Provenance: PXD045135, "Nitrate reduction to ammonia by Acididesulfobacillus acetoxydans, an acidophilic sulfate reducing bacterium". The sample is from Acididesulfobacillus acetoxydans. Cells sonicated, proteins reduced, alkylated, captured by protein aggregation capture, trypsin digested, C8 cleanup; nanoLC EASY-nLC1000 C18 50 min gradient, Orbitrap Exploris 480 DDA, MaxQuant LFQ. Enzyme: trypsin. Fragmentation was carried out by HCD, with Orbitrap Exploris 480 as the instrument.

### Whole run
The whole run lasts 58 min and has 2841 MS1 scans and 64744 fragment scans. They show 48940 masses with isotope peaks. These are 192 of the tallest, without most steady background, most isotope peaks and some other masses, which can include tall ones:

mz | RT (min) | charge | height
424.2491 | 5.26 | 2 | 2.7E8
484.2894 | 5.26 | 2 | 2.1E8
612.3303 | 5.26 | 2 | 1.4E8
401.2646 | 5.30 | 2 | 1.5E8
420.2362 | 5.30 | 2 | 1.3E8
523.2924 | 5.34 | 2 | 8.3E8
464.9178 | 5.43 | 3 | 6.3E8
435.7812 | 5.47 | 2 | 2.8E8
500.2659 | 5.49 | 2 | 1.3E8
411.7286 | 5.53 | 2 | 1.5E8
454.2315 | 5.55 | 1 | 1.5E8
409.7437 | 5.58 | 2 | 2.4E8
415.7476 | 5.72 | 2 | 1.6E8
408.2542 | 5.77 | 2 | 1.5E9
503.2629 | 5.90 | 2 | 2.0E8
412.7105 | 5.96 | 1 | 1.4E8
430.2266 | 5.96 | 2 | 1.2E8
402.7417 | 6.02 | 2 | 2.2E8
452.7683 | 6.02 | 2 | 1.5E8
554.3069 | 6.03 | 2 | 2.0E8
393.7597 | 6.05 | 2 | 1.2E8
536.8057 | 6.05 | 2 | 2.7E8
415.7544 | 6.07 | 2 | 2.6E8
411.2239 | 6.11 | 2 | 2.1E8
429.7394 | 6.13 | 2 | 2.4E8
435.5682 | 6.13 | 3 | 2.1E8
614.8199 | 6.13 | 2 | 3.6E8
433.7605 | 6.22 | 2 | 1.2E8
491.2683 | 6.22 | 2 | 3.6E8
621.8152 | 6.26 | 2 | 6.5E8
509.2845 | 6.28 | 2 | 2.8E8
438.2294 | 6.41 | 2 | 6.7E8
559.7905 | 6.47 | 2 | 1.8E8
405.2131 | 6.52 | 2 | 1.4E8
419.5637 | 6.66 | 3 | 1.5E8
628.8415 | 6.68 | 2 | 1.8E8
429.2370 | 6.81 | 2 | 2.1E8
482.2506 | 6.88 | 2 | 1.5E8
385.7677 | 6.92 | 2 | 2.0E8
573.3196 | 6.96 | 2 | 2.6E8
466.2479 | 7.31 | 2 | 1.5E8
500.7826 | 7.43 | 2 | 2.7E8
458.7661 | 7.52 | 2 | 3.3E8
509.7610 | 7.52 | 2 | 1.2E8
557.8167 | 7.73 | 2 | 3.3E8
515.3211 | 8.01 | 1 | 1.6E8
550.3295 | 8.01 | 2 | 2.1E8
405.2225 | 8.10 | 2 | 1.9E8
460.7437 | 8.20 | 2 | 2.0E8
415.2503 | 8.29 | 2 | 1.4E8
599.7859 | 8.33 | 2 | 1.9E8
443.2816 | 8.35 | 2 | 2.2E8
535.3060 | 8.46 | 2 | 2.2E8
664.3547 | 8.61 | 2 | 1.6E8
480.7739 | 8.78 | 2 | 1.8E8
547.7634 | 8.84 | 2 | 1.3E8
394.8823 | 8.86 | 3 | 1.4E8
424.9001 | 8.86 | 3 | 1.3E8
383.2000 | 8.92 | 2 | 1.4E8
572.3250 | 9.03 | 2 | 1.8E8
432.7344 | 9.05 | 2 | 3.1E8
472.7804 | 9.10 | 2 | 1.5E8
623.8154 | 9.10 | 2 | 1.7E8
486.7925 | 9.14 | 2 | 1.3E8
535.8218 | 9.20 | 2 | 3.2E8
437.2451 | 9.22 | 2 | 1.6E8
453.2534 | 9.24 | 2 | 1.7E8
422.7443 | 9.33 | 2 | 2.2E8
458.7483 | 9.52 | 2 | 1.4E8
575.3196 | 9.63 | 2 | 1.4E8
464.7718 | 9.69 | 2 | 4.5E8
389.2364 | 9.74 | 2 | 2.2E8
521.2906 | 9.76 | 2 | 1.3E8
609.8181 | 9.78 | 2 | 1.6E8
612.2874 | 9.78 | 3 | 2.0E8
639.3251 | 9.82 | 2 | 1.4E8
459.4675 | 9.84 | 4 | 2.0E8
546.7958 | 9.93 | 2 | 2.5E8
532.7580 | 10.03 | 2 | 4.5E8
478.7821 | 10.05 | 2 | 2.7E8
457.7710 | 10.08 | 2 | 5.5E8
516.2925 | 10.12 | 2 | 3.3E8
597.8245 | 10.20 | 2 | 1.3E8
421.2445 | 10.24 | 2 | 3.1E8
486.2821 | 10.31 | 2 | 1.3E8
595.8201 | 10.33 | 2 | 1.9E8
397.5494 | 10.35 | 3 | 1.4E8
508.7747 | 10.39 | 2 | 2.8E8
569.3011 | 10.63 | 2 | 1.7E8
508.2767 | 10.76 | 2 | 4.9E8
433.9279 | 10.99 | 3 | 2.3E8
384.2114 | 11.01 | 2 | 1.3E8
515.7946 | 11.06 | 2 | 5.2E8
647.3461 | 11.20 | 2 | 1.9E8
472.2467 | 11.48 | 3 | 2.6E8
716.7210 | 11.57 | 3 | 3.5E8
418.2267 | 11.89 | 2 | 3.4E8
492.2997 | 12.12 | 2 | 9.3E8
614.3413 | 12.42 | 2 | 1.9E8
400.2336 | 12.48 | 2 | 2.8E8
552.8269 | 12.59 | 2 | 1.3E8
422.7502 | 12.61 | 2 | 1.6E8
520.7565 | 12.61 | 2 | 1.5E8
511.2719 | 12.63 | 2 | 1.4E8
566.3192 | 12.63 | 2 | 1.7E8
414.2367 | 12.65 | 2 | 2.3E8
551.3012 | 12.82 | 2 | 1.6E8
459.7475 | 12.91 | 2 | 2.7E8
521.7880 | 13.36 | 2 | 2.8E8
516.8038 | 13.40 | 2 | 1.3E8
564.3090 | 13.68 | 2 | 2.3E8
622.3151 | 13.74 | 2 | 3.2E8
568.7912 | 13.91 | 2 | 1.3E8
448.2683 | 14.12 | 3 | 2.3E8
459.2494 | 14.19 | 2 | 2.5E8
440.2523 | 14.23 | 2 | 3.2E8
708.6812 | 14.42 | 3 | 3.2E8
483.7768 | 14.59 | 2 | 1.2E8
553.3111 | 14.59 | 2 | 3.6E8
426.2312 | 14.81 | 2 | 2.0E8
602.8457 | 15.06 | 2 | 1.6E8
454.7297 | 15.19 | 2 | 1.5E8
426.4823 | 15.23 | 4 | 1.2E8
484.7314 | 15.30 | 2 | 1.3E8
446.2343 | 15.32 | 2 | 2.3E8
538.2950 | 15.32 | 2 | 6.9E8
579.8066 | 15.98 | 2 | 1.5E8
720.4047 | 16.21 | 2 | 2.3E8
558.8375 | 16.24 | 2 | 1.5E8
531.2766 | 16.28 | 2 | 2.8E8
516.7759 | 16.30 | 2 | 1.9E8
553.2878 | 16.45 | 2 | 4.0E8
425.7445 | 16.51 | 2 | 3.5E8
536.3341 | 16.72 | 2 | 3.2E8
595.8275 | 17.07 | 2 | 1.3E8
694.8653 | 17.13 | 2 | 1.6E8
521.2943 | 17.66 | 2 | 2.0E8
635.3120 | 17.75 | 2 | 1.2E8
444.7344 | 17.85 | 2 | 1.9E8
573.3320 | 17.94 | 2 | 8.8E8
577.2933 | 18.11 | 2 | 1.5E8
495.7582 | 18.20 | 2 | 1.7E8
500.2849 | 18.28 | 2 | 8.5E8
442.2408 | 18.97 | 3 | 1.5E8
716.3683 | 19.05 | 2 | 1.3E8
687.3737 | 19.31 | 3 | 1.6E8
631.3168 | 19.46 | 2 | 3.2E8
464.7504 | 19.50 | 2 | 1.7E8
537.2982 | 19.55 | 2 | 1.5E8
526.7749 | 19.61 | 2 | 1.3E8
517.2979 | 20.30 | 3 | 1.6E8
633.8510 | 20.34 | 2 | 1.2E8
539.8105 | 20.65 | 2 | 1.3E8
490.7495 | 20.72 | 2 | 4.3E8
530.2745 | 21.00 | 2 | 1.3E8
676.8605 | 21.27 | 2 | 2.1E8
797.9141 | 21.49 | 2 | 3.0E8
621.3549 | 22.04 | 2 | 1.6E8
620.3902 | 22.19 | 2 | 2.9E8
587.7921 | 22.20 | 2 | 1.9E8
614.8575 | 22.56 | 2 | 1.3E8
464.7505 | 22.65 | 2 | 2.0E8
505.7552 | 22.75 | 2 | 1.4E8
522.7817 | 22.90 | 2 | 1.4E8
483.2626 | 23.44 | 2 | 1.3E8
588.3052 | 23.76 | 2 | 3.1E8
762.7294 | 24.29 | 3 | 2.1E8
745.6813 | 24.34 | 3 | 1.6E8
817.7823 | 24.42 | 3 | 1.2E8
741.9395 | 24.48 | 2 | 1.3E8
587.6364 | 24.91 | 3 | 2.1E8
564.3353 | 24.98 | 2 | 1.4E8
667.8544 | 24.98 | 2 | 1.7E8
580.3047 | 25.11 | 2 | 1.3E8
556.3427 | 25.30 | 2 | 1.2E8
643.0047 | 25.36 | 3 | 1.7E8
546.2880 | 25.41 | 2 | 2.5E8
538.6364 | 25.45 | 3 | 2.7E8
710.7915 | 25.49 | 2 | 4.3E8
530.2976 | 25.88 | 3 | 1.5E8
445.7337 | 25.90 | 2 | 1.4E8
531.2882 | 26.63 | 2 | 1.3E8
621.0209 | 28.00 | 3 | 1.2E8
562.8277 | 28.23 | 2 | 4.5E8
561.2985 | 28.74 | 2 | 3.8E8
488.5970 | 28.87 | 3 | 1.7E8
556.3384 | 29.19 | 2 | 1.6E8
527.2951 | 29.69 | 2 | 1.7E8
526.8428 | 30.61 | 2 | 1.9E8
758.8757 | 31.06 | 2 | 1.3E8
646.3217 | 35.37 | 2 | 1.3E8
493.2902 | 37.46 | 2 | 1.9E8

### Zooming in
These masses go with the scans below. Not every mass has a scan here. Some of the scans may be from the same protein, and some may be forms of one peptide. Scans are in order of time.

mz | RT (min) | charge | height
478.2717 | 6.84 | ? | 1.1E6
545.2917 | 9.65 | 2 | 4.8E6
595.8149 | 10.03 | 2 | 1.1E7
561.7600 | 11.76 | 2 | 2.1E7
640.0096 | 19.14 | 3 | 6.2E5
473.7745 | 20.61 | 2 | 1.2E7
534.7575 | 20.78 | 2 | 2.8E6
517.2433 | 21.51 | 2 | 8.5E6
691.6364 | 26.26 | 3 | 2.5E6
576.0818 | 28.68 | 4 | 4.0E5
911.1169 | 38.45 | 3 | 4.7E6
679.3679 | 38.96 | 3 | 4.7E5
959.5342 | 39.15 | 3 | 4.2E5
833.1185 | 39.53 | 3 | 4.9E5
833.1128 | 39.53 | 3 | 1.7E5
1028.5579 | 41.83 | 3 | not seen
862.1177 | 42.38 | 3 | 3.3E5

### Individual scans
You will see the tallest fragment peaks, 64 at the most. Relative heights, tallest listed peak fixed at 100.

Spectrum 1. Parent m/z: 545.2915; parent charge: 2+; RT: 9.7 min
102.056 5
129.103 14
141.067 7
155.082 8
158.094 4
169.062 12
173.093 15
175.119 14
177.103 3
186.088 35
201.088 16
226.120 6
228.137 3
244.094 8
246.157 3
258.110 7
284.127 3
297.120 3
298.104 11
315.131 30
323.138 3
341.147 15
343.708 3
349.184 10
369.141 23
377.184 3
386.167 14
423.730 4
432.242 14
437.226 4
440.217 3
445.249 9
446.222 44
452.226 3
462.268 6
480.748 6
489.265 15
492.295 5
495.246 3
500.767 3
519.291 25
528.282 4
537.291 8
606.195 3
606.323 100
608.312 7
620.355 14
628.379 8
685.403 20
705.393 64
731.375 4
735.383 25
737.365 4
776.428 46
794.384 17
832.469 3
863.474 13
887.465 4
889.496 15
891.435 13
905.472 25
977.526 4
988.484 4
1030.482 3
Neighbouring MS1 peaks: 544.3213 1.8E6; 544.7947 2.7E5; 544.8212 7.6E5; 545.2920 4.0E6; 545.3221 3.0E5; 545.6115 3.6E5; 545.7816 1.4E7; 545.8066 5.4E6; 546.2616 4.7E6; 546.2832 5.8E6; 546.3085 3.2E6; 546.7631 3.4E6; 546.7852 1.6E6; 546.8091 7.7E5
Assignment: AEGFGPEVKR (prob. 0.90)
Source protein: Glutamyl-tRNA(Gln) amidotransferase subunit A (gatA, A0A8S0Y3T6)
What each peak is: 102.056 = Imm-E, 158.094 = y1-17, 173.093 = a2, 175.119 = y1, 201.088 = b2, 258.110 = b3, 445.249 = y8^2+, 500.767 = y9-18^2+, 628.379 = y5, 685.403 = y6, 832.469 = y7, 889.496 = y8
Probably mixed in: LNKDQFVAR, 2+, precursor 545.81. Ions: 228.137 = b2, 246.157 = y2, 492.295 = y4, 620.355 = y5, 735.383 = y6, 863.474 = y7, 977.526 = y8

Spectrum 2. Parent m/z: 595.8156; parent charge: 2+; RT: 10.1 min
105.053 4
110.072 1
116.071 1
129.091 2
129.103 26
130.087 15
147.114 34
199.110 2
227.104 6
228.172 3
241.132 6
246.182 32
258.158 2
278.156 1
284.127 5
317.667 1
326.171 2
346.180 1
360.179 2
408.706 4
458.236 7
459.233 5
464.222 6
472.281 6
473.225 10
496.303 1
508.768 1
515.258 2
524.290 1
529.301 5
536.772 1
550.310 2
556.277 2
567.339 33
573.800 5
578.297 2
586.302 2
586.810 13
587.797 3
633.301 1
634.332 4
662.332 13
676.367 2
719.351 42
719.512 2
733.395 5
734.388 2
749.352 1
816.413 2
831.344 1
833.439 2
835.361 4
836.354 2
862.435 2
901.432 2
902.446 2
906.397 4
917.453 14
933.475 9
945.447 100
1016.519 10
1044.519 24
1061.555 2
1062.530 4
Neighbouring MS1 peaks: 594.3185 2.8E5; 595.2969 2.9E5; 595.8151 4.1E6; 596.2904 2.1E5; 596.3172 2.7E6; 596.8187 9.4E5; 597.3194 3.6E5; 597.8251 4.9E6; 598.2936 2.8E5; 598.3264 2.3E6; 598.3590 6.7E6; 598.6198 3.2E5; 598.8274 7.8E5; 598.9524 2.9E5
Assignment: TRAEGFGPEVK (prob. 0.99)
Source protein: Glutamyl-tRNA(Gln) amidotransferase subunit A (gatA, A0A8S0Y3T6)
What each peak is: 129.103 = y1-18, 130.087 = y1-17, 147.114 = y1, 199.110 = int(PE-28), 227.104 = int(PE), 228.172 = y2-18, 241.132 = b2-17, 246.182 = y2, 258.158 = b2, 284.127 = int(GPE), 326.171 = int(PEV), 360.179 = b7^2+, 408.706 = b8^2+, 458.236 = b4, 464.222 = b9-18^2+, 472.281 = y4, 473.225 = b9^2+, 515.258 = b5, 529.301 = y5, 536.772 = y10-17^2+, 586.810 = precursor-18^2+, 634.332 = a6, 662.332 = b6, 676.367 = y6, 719.351 = b7, 733.395 = y7, 816.413 = b8, 862.435 = y8, 917.453 = a9, 933.475 = y9, 945.447 = b9, 1016.519 = a10, 1044.519 = b10

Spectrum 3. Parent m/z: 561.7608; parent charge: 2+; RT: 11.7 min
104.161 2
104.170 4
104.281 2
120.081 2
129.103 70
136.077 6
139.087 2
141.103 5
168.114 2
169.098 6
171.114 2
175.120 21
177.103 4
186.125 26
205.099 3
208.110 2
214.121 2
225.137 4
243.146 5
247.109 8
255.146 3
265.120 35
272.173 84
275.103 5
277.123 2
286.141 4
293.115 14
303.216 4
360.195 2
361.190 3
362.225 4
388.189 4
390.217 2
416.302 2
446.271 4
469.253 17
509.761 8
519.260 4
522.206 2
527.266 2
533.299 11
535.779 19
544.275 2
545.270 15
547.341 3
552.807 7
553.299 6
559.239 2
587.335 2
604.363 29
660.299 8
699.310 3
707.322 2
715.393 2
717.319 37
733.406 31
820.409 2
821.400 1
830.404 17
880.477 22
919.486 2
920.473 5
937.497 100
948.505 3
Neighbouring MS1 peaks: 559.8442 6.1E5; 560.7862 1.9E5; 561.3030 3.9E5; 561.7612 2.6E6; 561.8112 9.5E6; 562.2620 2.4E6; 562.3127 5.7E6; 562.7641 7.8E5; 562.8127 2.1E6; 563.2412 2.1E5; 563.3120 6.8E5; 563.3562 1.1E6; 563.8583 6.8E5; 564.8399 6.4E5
Assignment: EYLGDGTDPR (prob. 0.99)
Source protein: Glutamyl-tRNA(Gln) amidotransferase subunit A (gatA, A0A8S0Y3T6)
What each peak is: 136.077 = Imm-Y, 175.120 = y1, 255.146 = y2-17, 265.120 = a2, 272.173 = y2, 275.103 = b2-18, 286.141 = int(LGD), 293.115 = b2, 388.189 = b3-18, 545.270 = y5, 660.299 = y6, 699.310 = y7-18, 717.319 = y7, 830.404 = y8
Probably mixed in: GKGFEGMIKR, 2+, precursor 561.81. Ions: 186.125 = b2, 243.146 = b3, 303.216 = y2, 390.217 = b4, 416.302 = y3, 519.260 = b5, 547.341 = y4, 604.363 = y5, 707.322 = b7, 733.406 = y6, 820.409 = b8, 880.477 = y7, 937.497 = y8, 948.505 = b9

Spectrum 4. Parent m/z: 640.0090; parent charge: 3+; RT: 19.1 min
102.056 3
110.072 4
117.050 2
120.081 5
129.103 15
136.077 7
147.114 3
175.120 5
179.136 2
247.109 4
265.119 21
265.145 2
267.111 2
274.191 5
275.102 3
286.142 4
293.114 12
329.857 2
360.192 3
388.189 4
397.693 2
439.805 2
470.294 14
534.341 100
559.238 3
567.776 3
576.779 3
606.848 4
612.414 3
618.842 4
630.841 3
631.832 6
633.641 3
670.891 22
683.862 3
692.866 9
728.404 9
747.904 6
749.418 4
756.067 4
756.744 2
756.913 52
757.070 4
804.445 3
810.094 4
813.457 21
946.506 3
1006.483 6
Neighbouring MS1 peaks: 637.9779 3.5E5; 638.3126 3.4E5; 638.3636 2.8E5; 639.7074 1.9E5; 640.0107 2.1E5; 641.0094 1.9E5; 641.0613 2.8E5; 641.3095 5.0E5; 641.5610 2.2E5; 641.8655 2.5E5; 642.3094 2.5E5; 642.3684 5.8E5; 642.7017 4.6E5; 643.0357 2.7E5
Assignment: EYLGDGTDPRVAEVIRK (prob. 0.90)
Source protein: Glutamyl-tRNA(Gln) amidotransferase subunit A (gatA, A0A8S0Y3T6)
What each peak is: 102.056 = a1, 129.103 = y1-18, 136.077 = Imm-Y, 147.114 = y1, 265.119 = a2, 275.102 = b2-18, 286.142 = int(LGD), 293.114 = b2, 388.189 = b3-18, 534.341 = y9^2+, 670.891 = y12^2+, 728.404 = y13^2+, 747.904 = y14-18^2+, 756.913 = y14^2+, 804.445 = y15-18^2+, 813.457 = y15^2+

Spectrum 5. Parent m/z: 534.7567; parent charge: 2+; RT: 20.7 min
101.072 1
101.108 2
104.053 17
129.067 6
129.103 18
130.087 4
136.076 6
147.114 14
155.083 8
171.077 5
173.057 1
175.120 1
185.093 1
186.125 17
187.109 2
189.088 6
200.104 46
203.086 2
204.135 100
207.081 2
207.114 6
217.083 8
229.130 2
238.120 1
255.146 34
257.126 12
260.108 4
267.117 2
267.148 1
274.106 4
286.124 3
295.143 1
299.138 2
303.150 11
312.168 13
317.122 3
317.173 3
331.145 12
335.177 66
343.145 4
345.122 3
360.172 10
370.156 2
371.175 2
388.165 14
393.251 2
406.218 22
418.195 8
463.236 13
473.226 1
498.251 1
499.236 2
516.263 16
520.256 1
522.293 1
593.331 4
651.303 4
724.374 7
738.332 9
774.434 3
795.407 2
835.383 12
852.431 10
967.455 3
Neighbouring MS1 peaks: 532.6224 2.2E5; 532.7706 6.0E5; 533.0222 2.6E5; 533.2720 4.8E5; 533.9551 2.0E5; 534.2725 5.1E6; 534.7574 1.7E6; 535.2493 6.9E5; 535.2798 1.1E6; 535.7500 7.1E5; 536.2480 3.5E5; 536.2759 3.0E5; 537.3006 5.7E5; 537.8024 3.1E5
Assignment: TDGAMAEFVK (prob. 0.90)
Source protein: Alcohol dehydrogenase GroES-like domain protein (DEACI_1496, A0A8S0VWG3)
What each peak is: 101.108 = Imm-K, 104.053 = Imm-M, 129.103 = y1-18, 130.087 = y1-17, 147.114 = y1, 189.088 = a2, 217.083 = b2, 274.106 = b3, 393.251 = y3, 522.293 = y4, 593.331 = y5, 724.374 = y6, 795.407 = y7, 852.431 = y8, 967.455 = y9

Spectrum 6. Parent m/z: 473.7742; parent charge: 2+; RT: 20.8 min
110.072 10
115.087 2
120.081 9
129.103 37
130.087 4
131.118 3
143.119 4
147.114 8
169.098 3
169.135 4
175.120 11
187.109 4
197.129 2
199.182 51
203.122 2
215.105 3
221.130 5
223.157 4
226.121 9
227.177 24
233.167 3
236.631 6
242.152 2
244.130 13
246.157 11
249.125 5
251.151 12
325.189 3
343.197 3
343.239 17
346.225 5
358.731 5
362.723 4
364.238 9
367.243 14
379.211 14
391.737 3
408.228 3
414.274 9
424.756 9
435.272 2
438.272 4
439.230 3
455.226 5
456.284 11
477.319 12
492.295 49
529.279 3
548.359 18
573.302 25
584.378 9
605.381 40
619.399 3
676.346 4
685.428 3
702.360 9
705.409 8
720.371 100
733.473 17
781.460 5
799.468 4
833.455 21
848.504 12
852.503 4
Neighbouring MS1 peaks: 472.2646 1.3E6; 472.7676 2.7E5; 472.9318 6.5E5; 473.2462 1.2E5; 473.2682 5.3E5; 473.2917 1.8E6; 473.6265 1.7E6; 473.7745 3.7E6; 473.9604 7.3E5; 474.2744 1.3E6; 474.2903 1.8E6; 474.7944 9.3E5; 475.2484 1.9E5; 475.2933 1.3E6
Assignment: ILFTPEAR (prob. 0.99)
Source protein: Alcohol dehydrogenase GroES-like domain protein (DEACI_1496, A0A8S0VWG3)
What each peak is: 120.081 = Imm-F, 175.120 = y1, 199.182 = a2, 227.177 = b2, 236.631 = y4^2+, 246.157 = y2, 408.228 = y7-18^2+, 455.226 = y4-17, 573.302 = y5, 702.360 = y6-18, 720.371 = y6, 833.455 = y7
Probably mixed in: HLIIAAGGTGLAPVK, 3+, precursor 473.29. Ions: 147.114 = y1, 251.151 = b2, 364.238 = b3, 414.274 = y4, 477.319 = b4, 548.359 = b5, 584.378 = y6, 619.399 = b6, 685.428 = y7, 799.468 = y9

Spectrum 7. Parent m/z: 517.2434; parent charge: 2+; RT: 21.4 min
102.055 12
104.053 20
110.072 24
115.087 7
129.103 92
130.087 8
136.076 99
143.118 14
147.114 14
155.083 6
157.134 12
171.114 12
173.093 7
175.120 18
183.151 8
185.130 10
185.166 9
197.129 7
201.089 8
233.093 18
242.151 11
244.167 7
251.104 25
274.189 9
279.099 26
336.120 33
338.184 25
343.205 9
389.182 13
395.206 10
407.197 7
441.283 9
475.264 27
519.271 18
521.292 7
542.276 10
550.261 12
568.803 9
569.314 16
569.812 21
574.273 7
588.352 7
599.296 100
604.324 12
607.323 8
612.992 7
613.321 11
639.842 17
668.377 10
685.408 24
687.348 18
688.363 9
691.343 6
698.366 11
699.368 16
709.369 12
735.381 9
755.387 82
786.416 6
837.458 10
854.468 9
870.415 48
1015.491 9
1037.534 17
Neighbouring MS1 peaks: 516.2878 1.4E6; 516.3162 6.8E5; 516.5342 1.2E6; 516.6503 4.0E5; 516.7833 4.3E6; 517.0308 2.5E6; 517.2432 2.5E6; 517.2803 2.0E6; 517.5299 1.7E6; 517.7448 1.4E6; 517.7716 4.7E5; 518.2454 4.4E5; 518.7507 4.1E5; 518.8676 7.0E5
Assignment: YDGVGFGYR (prob. 0.99)
Source protein: Glutamyl-tRNA(Gln) amidotransferase subunit A (gatA, A0A8S0Y3T6)
What each peak is: 136.076 = Imm-Y, 175.120 = y1, 251.104 = a2, 279.099 = b2, 336.120 = b3, 338.184 = y2, 395.206 = y3, 542.276 = y4, 599.296 = y5, 698.366 = y6, 755.387 = y7, 870.415 = y8

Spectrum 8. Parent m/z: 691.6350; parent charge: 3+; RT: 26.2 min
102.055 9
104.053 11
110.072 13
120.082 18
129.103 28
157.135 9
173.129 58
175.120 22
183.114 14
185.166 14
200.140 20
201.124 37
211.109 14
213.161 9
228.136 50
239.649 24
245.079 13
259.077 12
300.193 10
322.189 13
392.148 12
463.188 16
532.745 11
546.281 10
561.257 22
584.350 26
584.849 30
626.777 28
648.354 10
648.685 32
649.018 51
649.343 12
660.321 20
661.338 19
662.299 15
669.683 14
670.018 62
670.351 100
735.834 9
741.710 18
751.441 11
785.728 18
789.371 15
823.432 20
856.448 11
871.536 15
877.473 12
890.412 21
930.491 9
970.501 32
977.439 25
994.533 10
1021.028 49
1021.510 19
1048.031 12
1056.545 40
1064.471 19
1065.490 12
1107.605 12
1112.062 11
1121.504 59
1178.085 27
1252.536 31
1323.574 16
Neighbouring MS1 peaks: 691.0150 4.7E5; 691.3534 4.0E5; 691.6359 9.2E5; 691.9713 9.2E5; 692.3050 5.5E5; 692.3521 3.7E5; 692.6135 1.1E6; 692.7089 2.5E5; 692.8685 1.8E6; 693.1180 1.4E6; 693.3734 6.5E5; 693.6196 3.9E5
Assignment: LNMDEFAMGSSTENSHFR (prob. 0.99)
Source protein: Glutamyl-tRNA(Gln) amidotransferase subunit A (gatA, A0A8S0Y3T6)
What each peak is: 102.055 = Imm-E, 104.053 = Imm-M, 110.072 = Imm-H, 120.082 = Imm-F, 175.120 = y1, 200.140 = a2, 211.109 = b2-17, 228.136 = b2, 322.189 = y2, 392.148 = int(DEF), 463.188 = int(DEFA), 532.745 = y9^2+, 546.281 = y4, 561.257 = y10^2+, 626.777 = y11^2+, 660.321 = y5, 662.299 = y12^2+, 735.834 = y13^2+, 789.371 = y6, 890.412 = y7, 977.439 = y8, 1064.471 = y9, 1121.504 = y10, 1252.536 = y11, 1323.574 = y12

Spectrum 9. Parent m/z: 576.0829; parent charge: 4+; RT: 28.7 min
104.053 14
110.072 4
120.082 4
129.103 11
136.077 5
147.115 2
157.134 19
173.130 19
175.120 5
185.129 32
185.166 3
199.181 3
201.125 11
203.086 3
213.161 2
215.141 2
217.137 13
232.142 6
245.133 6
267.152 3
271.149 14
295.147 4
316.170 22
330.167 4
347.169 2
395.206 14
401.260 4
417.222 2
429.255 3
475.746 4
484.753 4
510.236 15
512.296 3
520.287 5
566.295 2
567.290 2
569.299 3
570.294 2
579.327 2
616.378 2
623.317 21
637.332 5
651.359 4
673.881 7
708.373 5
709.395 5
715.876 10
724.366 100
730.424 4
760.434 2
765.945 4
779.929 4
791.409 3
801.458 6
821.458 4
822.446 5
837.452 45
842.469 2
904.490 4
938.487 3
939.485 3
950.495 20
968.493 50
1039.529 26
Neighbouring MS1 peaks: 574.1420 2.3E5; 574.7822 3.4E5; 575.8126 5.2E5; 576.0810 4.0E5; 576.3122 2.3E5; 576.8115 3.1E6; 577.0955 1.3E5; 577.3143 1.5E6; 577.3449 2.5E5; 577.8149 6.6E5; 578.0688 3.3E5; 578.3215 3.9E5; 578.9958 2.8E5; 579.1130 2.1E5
Assignment: ILGSDTIAAIDIESSKVELAKK (prob. 0.90)
Source protein: Alcohol dehydrogenase GroES-like domain protein (DEACI_1496, A0A8S0VWG3)
What each peak is: 129.103 = y1-18, 147.115 = y1, 199.181 = a2, 569.299 = b6-18, 616.378 = y11^2+, 673.881 = y12^2+, 730.424 = y13^2+, 765.945 = y14^2+, 801.458 = y15^2+, 842.469 = b9
Probably mixed in: IAMITLDYGR, 2+, precursor 576.81. Ions: 175.120 = y1, 185.129 = b2, 232.142 = y2, 316.170 = b3, 395.206 = y3, 429.255 = b4, 510.236 = y4, 623.317 = y5, 724.366 = y6, 837.452 = y7, 968.493 = y8, 1039.529 = y9

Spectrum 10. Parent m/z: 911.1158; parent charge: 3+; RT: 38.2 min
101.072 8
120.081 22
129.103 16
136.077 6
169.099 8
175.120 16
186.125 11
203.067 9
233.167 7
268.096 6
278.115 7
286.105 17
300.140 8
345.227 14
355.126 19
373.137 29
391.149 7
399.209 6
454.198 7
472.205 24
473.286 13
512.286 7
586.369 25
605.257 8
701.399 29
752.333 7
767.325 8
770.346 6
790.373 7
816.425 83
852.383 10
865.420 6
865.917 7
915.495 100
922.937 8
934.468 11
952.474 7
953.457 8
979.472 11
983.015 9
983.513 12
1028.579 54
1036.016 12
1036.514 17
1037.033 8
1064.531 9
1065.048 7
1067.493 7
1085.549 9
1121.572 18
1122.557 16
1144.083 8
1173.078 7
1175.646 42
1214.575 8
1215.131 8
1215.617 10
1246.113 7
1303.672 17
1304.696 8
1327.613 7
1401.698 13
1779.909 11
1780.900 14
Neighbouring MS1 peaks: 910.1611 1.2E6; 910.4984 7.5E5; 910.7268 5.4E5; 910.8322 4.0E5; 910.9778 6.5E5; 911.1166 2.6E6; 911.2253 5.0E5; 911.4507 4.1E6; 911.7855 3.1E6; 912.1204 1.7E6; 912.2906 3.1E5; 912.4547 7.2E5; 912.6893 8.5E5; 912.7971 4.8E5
Assignment: DSTSVNYGKPDYTQFLVDDIQGLR (prob. 0.99)
Source protein: Glutamyl-tRNA(Gln) amidotransferase subunit A (gatA, A0A8S0Y3T6)
What each peak is: 101.072 = Imm-Q, 120.081 = Imm-F, 136.077 = Imm-Y, 175.120 = y1, 186.125 = int(GK), 203.067 = b2, 278.115 = int(NY), 286.105 = b3-18, 345.227 = y3, 373.137 = b4-18, 391.149 = b4, 472.205 = b5-18, 473.286 = y4, 586.369 = y5, 605.257 = int(PDYTQ), 701.399 = y6, 752.333 = int(PDYTQF), 767.325 = b7, 816.425 = y7, 852.383 = b15^2+, 915.495 = y8, 983.015 = y17^2+, 983.513 = y17^2+ iso1, 1028.579 = y9, 1121.572 = y19^2+, 1175.646 = y10, 1779.909 = y15, 1780.900 = y15 iso1

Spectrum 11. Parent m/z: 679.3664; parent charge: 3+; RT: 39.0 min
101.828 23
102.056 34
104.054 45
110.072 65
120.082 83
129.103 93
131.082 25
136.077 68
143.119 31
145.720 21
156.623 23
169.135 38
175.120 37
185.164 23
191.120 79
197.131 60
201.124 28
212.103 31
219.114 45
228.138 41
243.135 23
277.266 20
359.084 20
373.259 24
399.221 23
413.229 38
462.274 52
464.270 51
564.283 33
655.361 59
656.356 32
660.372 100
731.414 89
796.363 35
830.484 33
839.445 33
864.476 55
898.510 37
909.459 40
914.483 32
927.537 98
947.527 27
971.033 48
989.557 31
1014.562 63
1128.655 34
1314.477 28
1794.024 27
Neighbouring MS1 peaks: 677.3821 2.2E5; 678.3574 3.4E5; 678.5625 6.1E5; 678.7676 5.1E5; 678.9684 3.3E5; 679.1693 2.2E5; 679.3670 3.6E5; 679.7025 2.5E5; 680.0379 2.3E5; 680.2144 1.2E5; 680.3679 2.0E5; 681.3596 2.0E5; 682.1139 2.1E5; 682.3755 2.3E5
Assignment: AFAEYDVLLSPVAPTPAFK (prob. 0.90)
Source protein: Glutamyl-tRNA(Gln) amidotransferase subunit A (gatA, A0A8S0Y3T6)
What each peak is: 102.056 = Imm-E, 120.082 = Imm-F, 129.103 = y1-18, 136.077 = Imm-Y, 191.120 = a2, 219.114 = b2, 462.274 = y4, 464.270 = y9^2+, 660.372 = y6, 731.414 = y7, 796.363 = b7, 830.484 = y8, 927.537 = y9, 1014.562 = y10

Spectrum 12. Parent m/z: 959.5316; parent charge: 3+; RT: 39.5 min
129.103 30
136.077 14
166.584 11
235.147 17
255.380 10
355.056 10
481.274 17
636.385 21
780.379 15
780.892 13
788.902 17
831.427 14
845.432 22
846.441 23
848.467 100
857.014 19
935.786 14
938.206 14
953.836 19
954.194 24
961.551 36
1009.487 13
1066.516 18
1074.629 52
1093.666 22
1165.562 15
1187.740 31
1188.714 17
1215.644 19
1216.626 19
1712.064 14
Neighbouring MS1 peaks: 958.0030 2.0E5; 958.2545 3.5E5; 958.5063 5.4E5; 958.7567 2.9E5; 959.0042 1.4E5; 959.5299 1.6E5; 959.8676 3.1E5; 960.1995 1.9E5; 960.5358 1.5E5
Assignment: TDGAM[Oxidation]AEFVKVPVTNLLLLPDKVSFR (prob. 0.90)
Source protein: Alcohol dehydrogenase GroES-like domain protein (DEACI_1496, A0A8S0VWG3)
What each peak is: 481.274 = y8^2+, 636.385 = y5, 780.379 = b15-17^2+, 845.432 = b16^2+, 848.467 = y7, 961.551 = y8, 1074.629 = y9, 1165.562 = b11

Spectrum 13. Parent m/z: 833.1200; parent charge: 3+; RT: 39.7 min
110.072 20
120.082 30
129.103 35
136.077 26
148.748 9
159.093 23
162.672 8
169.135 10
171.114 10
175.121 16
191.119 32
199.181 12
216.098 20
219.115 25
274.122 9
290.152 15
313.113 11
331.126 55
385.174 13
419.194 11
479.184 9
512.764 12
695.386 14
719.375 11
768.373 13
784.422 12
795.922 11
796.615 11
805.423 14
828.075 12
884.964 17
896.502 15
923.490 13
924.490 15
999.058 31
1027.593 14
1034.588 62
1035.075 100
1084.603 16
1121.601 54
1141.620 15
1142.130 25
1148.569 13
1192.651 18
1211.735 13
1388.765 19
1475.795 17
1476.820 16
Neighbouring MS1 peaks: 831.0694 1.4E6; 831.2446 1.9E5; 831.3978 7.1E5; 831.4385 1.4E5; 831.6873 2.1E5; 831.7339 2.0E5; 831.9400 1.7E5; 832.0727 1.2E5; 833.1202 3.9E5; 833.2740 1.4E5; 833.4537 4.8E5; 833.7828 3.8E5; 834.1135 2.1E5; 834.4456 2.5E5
Relative to scan 11, this peptide measures about 461.26 Da heavier. The peaks in common include that scan's b2. Moved by the same mass: scan 11's y7 to 1192.651 (y11 here), y10 to 1475.795 (y14 here).
Assignment: AFAEYDVLLSPVAPTPAFKFGEK (prob. 0.90)
Source protein: Glutamyl-tRNA(Gln) amidotransferase subunit A (gatA, A0A8S0Y3T6)
What each peak is: 120.082 = Imm-F, 129.103 = y1-18, 136.077 = Imm-Y, 191.119 = a2, 219.115 = b2, 290.152 = b3, 419.194 = b4, 923.490 = y8, 924.490 = y8 iso1, 1121.601 = y10, 1192.651 = y11, 1388.765 = y13, 1475.795 = y14

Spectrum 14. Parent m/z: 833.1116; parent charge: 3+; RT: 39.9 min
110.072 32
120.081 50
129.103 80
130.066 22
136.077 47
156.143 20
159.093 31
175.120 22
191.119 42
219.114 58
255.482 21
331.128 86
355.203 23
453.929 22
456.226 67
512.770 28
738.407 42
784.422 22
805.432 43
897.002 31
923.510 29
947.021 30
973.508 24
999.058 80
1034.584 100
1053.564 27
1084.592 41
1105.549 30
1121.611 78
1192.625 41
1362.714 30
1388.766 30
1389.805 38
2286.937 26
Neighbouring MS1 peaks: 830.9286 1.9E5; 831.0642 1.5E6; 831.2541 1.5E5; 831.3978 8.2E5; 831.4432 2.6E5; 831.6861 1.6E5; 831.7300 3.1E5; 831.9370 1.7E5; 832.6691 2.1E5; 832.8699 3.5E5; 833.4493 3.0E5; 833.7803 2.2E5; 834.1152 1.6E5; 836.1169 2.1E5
Same precursor as scan 13 and at about the same time. Recurring here: that scan's b2, y8, y10, y11 and y13.
Assignment: AFAEYDVLLSPVAPTPAFKFGEK (prob. 0.90)
Source protein: Glutamyl-tRNA(Gln) amidotransferase subunit A (gatA, A0A8S0Y3T6)
What each peak is: 120.081 = Imm-F, 129.103 = y1-18, 130.066 = y2-17^2+, 136.077 = Imm-Y, 191.119 = a2, 219.114 = b2, 512.770 = y9^2+, 738.407 = y14^2+, 923.510 = y8, 1121.611 = y10, 1192.625 = y11, 1388.766 = y13

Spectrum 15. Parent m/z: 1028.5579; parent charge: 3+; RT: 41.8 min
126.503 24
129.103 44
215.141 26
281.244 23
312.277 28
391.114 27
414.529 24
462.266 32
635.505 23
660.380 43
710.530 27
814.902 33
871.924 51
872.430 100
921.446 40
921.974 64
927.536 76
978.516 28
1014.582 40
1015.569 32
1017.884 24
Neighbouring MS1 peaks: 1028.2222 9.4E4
Assignment: TLIKGDFDRAFAEYDVLLSPVAPTPAFK via the M+2 peak (prob. 0.90)
Source protein: Glutamyl-tRNA(Gln) amidotransferase subunit A (gatA, A0A8S0Y3T6)
What each peak is: 129.103 = y1-18, 215.141 = b2, 462.266 = y4, 660.380 = y6, 871.924 = b15^2+, 872.430 = b15^2+ iso1, 921.446 = b16^2+, 927.536 = y9, 1014.582 = y10

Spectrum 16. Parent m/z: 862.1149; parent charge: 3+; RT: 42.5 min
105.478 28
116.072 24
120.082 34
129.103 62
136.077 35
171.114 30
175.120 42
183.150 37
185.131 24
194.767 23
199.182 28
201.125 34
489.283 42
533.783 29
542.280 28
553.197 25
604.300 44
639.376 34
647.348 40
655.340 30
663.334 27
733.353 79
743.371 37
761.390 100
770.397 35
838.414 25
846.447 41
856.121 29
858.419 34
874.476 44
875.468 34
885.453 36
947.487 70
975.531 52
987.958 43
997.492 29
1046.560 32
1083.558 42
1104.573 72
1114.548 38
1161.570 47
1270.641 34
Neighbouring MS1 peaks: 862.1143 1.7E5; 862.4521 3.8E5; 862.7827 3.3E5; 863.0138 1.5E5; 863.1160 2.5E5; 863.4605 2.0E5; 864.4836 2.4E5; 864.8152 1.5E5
Assignment: LGANIGINSSLDDPIETLNSLTNGR (prob. 0.90)
Source protein: Alcohol dehydrogenase GroES-like domain protein (DEACI_1496, A0A8S0VWG3)
What each peak is: 171.114 = b2, 175.120 = y1, 639.376 = b7, 647.348 = y6, 743.371 = y7-18, 761.390 = y7, 856.121 = precursor-18^3+, 874.476 = y8, 975.531 = y9, 1104.573 = y10, 1270.641 = b13
Probably mixed in: EILDSRGNPTIEVDVTLEDGSLGR, 3+, precursor 862.45. Ions: 489.283 = y5, 733.353 = y7, 885.453 = b8, 947.487 = y9, 1046.560 = y10

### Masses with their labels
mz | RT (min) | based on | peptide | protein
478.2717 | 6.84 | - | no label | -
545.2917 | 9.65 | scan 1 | AEGFGPEVKR | gatA
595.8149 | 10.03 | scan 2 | TRAEGFGPEVK | gatA
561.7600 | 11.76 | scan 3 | EYLGDGTDPR | gatA
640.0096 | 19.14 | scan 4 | EYLGDGTDPRVAEVIRK | gatA
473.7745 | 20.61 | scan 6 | ILFTPEAR | Alcohol dehydrogenase GroES-like domain protein (A0A8S0VWG3)
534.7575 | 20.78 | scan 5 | TDGAMAEFVK | Alcohol dehydrogenase GroES-like domain protein (A0A8S0VWG3)
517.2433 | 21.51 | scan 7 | YDGVGFGYR | gatA
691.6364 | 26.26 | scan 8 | LNMDEFAMGSSTENSHFR | gatA
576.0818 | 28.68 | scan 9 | ILGSDTIAAIDIESSKVELAKK | Alcohol dehydrogenase GroES-like domain protein (A0A8S0VWG3)
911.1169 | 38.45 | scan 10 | DSTSVNYGKPDYTQFLVDDIQGLR | gatA
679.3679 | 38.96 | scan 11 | AFAEYDVLLSPVAPTPAFK | gatA
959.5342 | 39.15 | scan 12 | TDGAM[Oxidation]AEFVKVPVTNLLLLPDKVSFR | Alcohol dehydrogenase GroES-like domain protein (A0A8S0VWG3)
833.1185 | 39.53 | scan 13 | AFAEYDVLLSPVAPTPAFKFGEK | gatA
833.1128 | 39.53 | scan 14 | AFAEYDVLLSPVAPTPAFKFGEK | gatA
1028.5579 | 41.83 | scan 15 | TLIKGDFDRAFAEYDVLLSPVAPTPAFK via the M+2 peak | gatA
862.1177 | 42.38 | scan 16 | LGANIGINSSLDDPIETLNSLTNGR | Alcohol dehydrogenase GroES-like domain protein (A0A8S0VWG3)

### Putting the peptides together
- Scans 1, 2, 3, 4, 7, 8, 10, 11, 13, 14 and 15: 10 peptides of Glutamyl-tRNA(Gln) amidotransferase subunit A (gatA, A0A8S0Y3T6). These scans cover residues 122-139, 237-260, 266-282, 324-332, 346-357 and 383-414 of its 496 residues.
- Scans 5, 6, 9, 12 and 16: 5 peptides of Alcohol dehydrogenase GroES-like domain protein (DEACI_1496, A0A8S0VWG3). These scans cover residues 112-137, 182-228 and 343-350 of its 352 residues.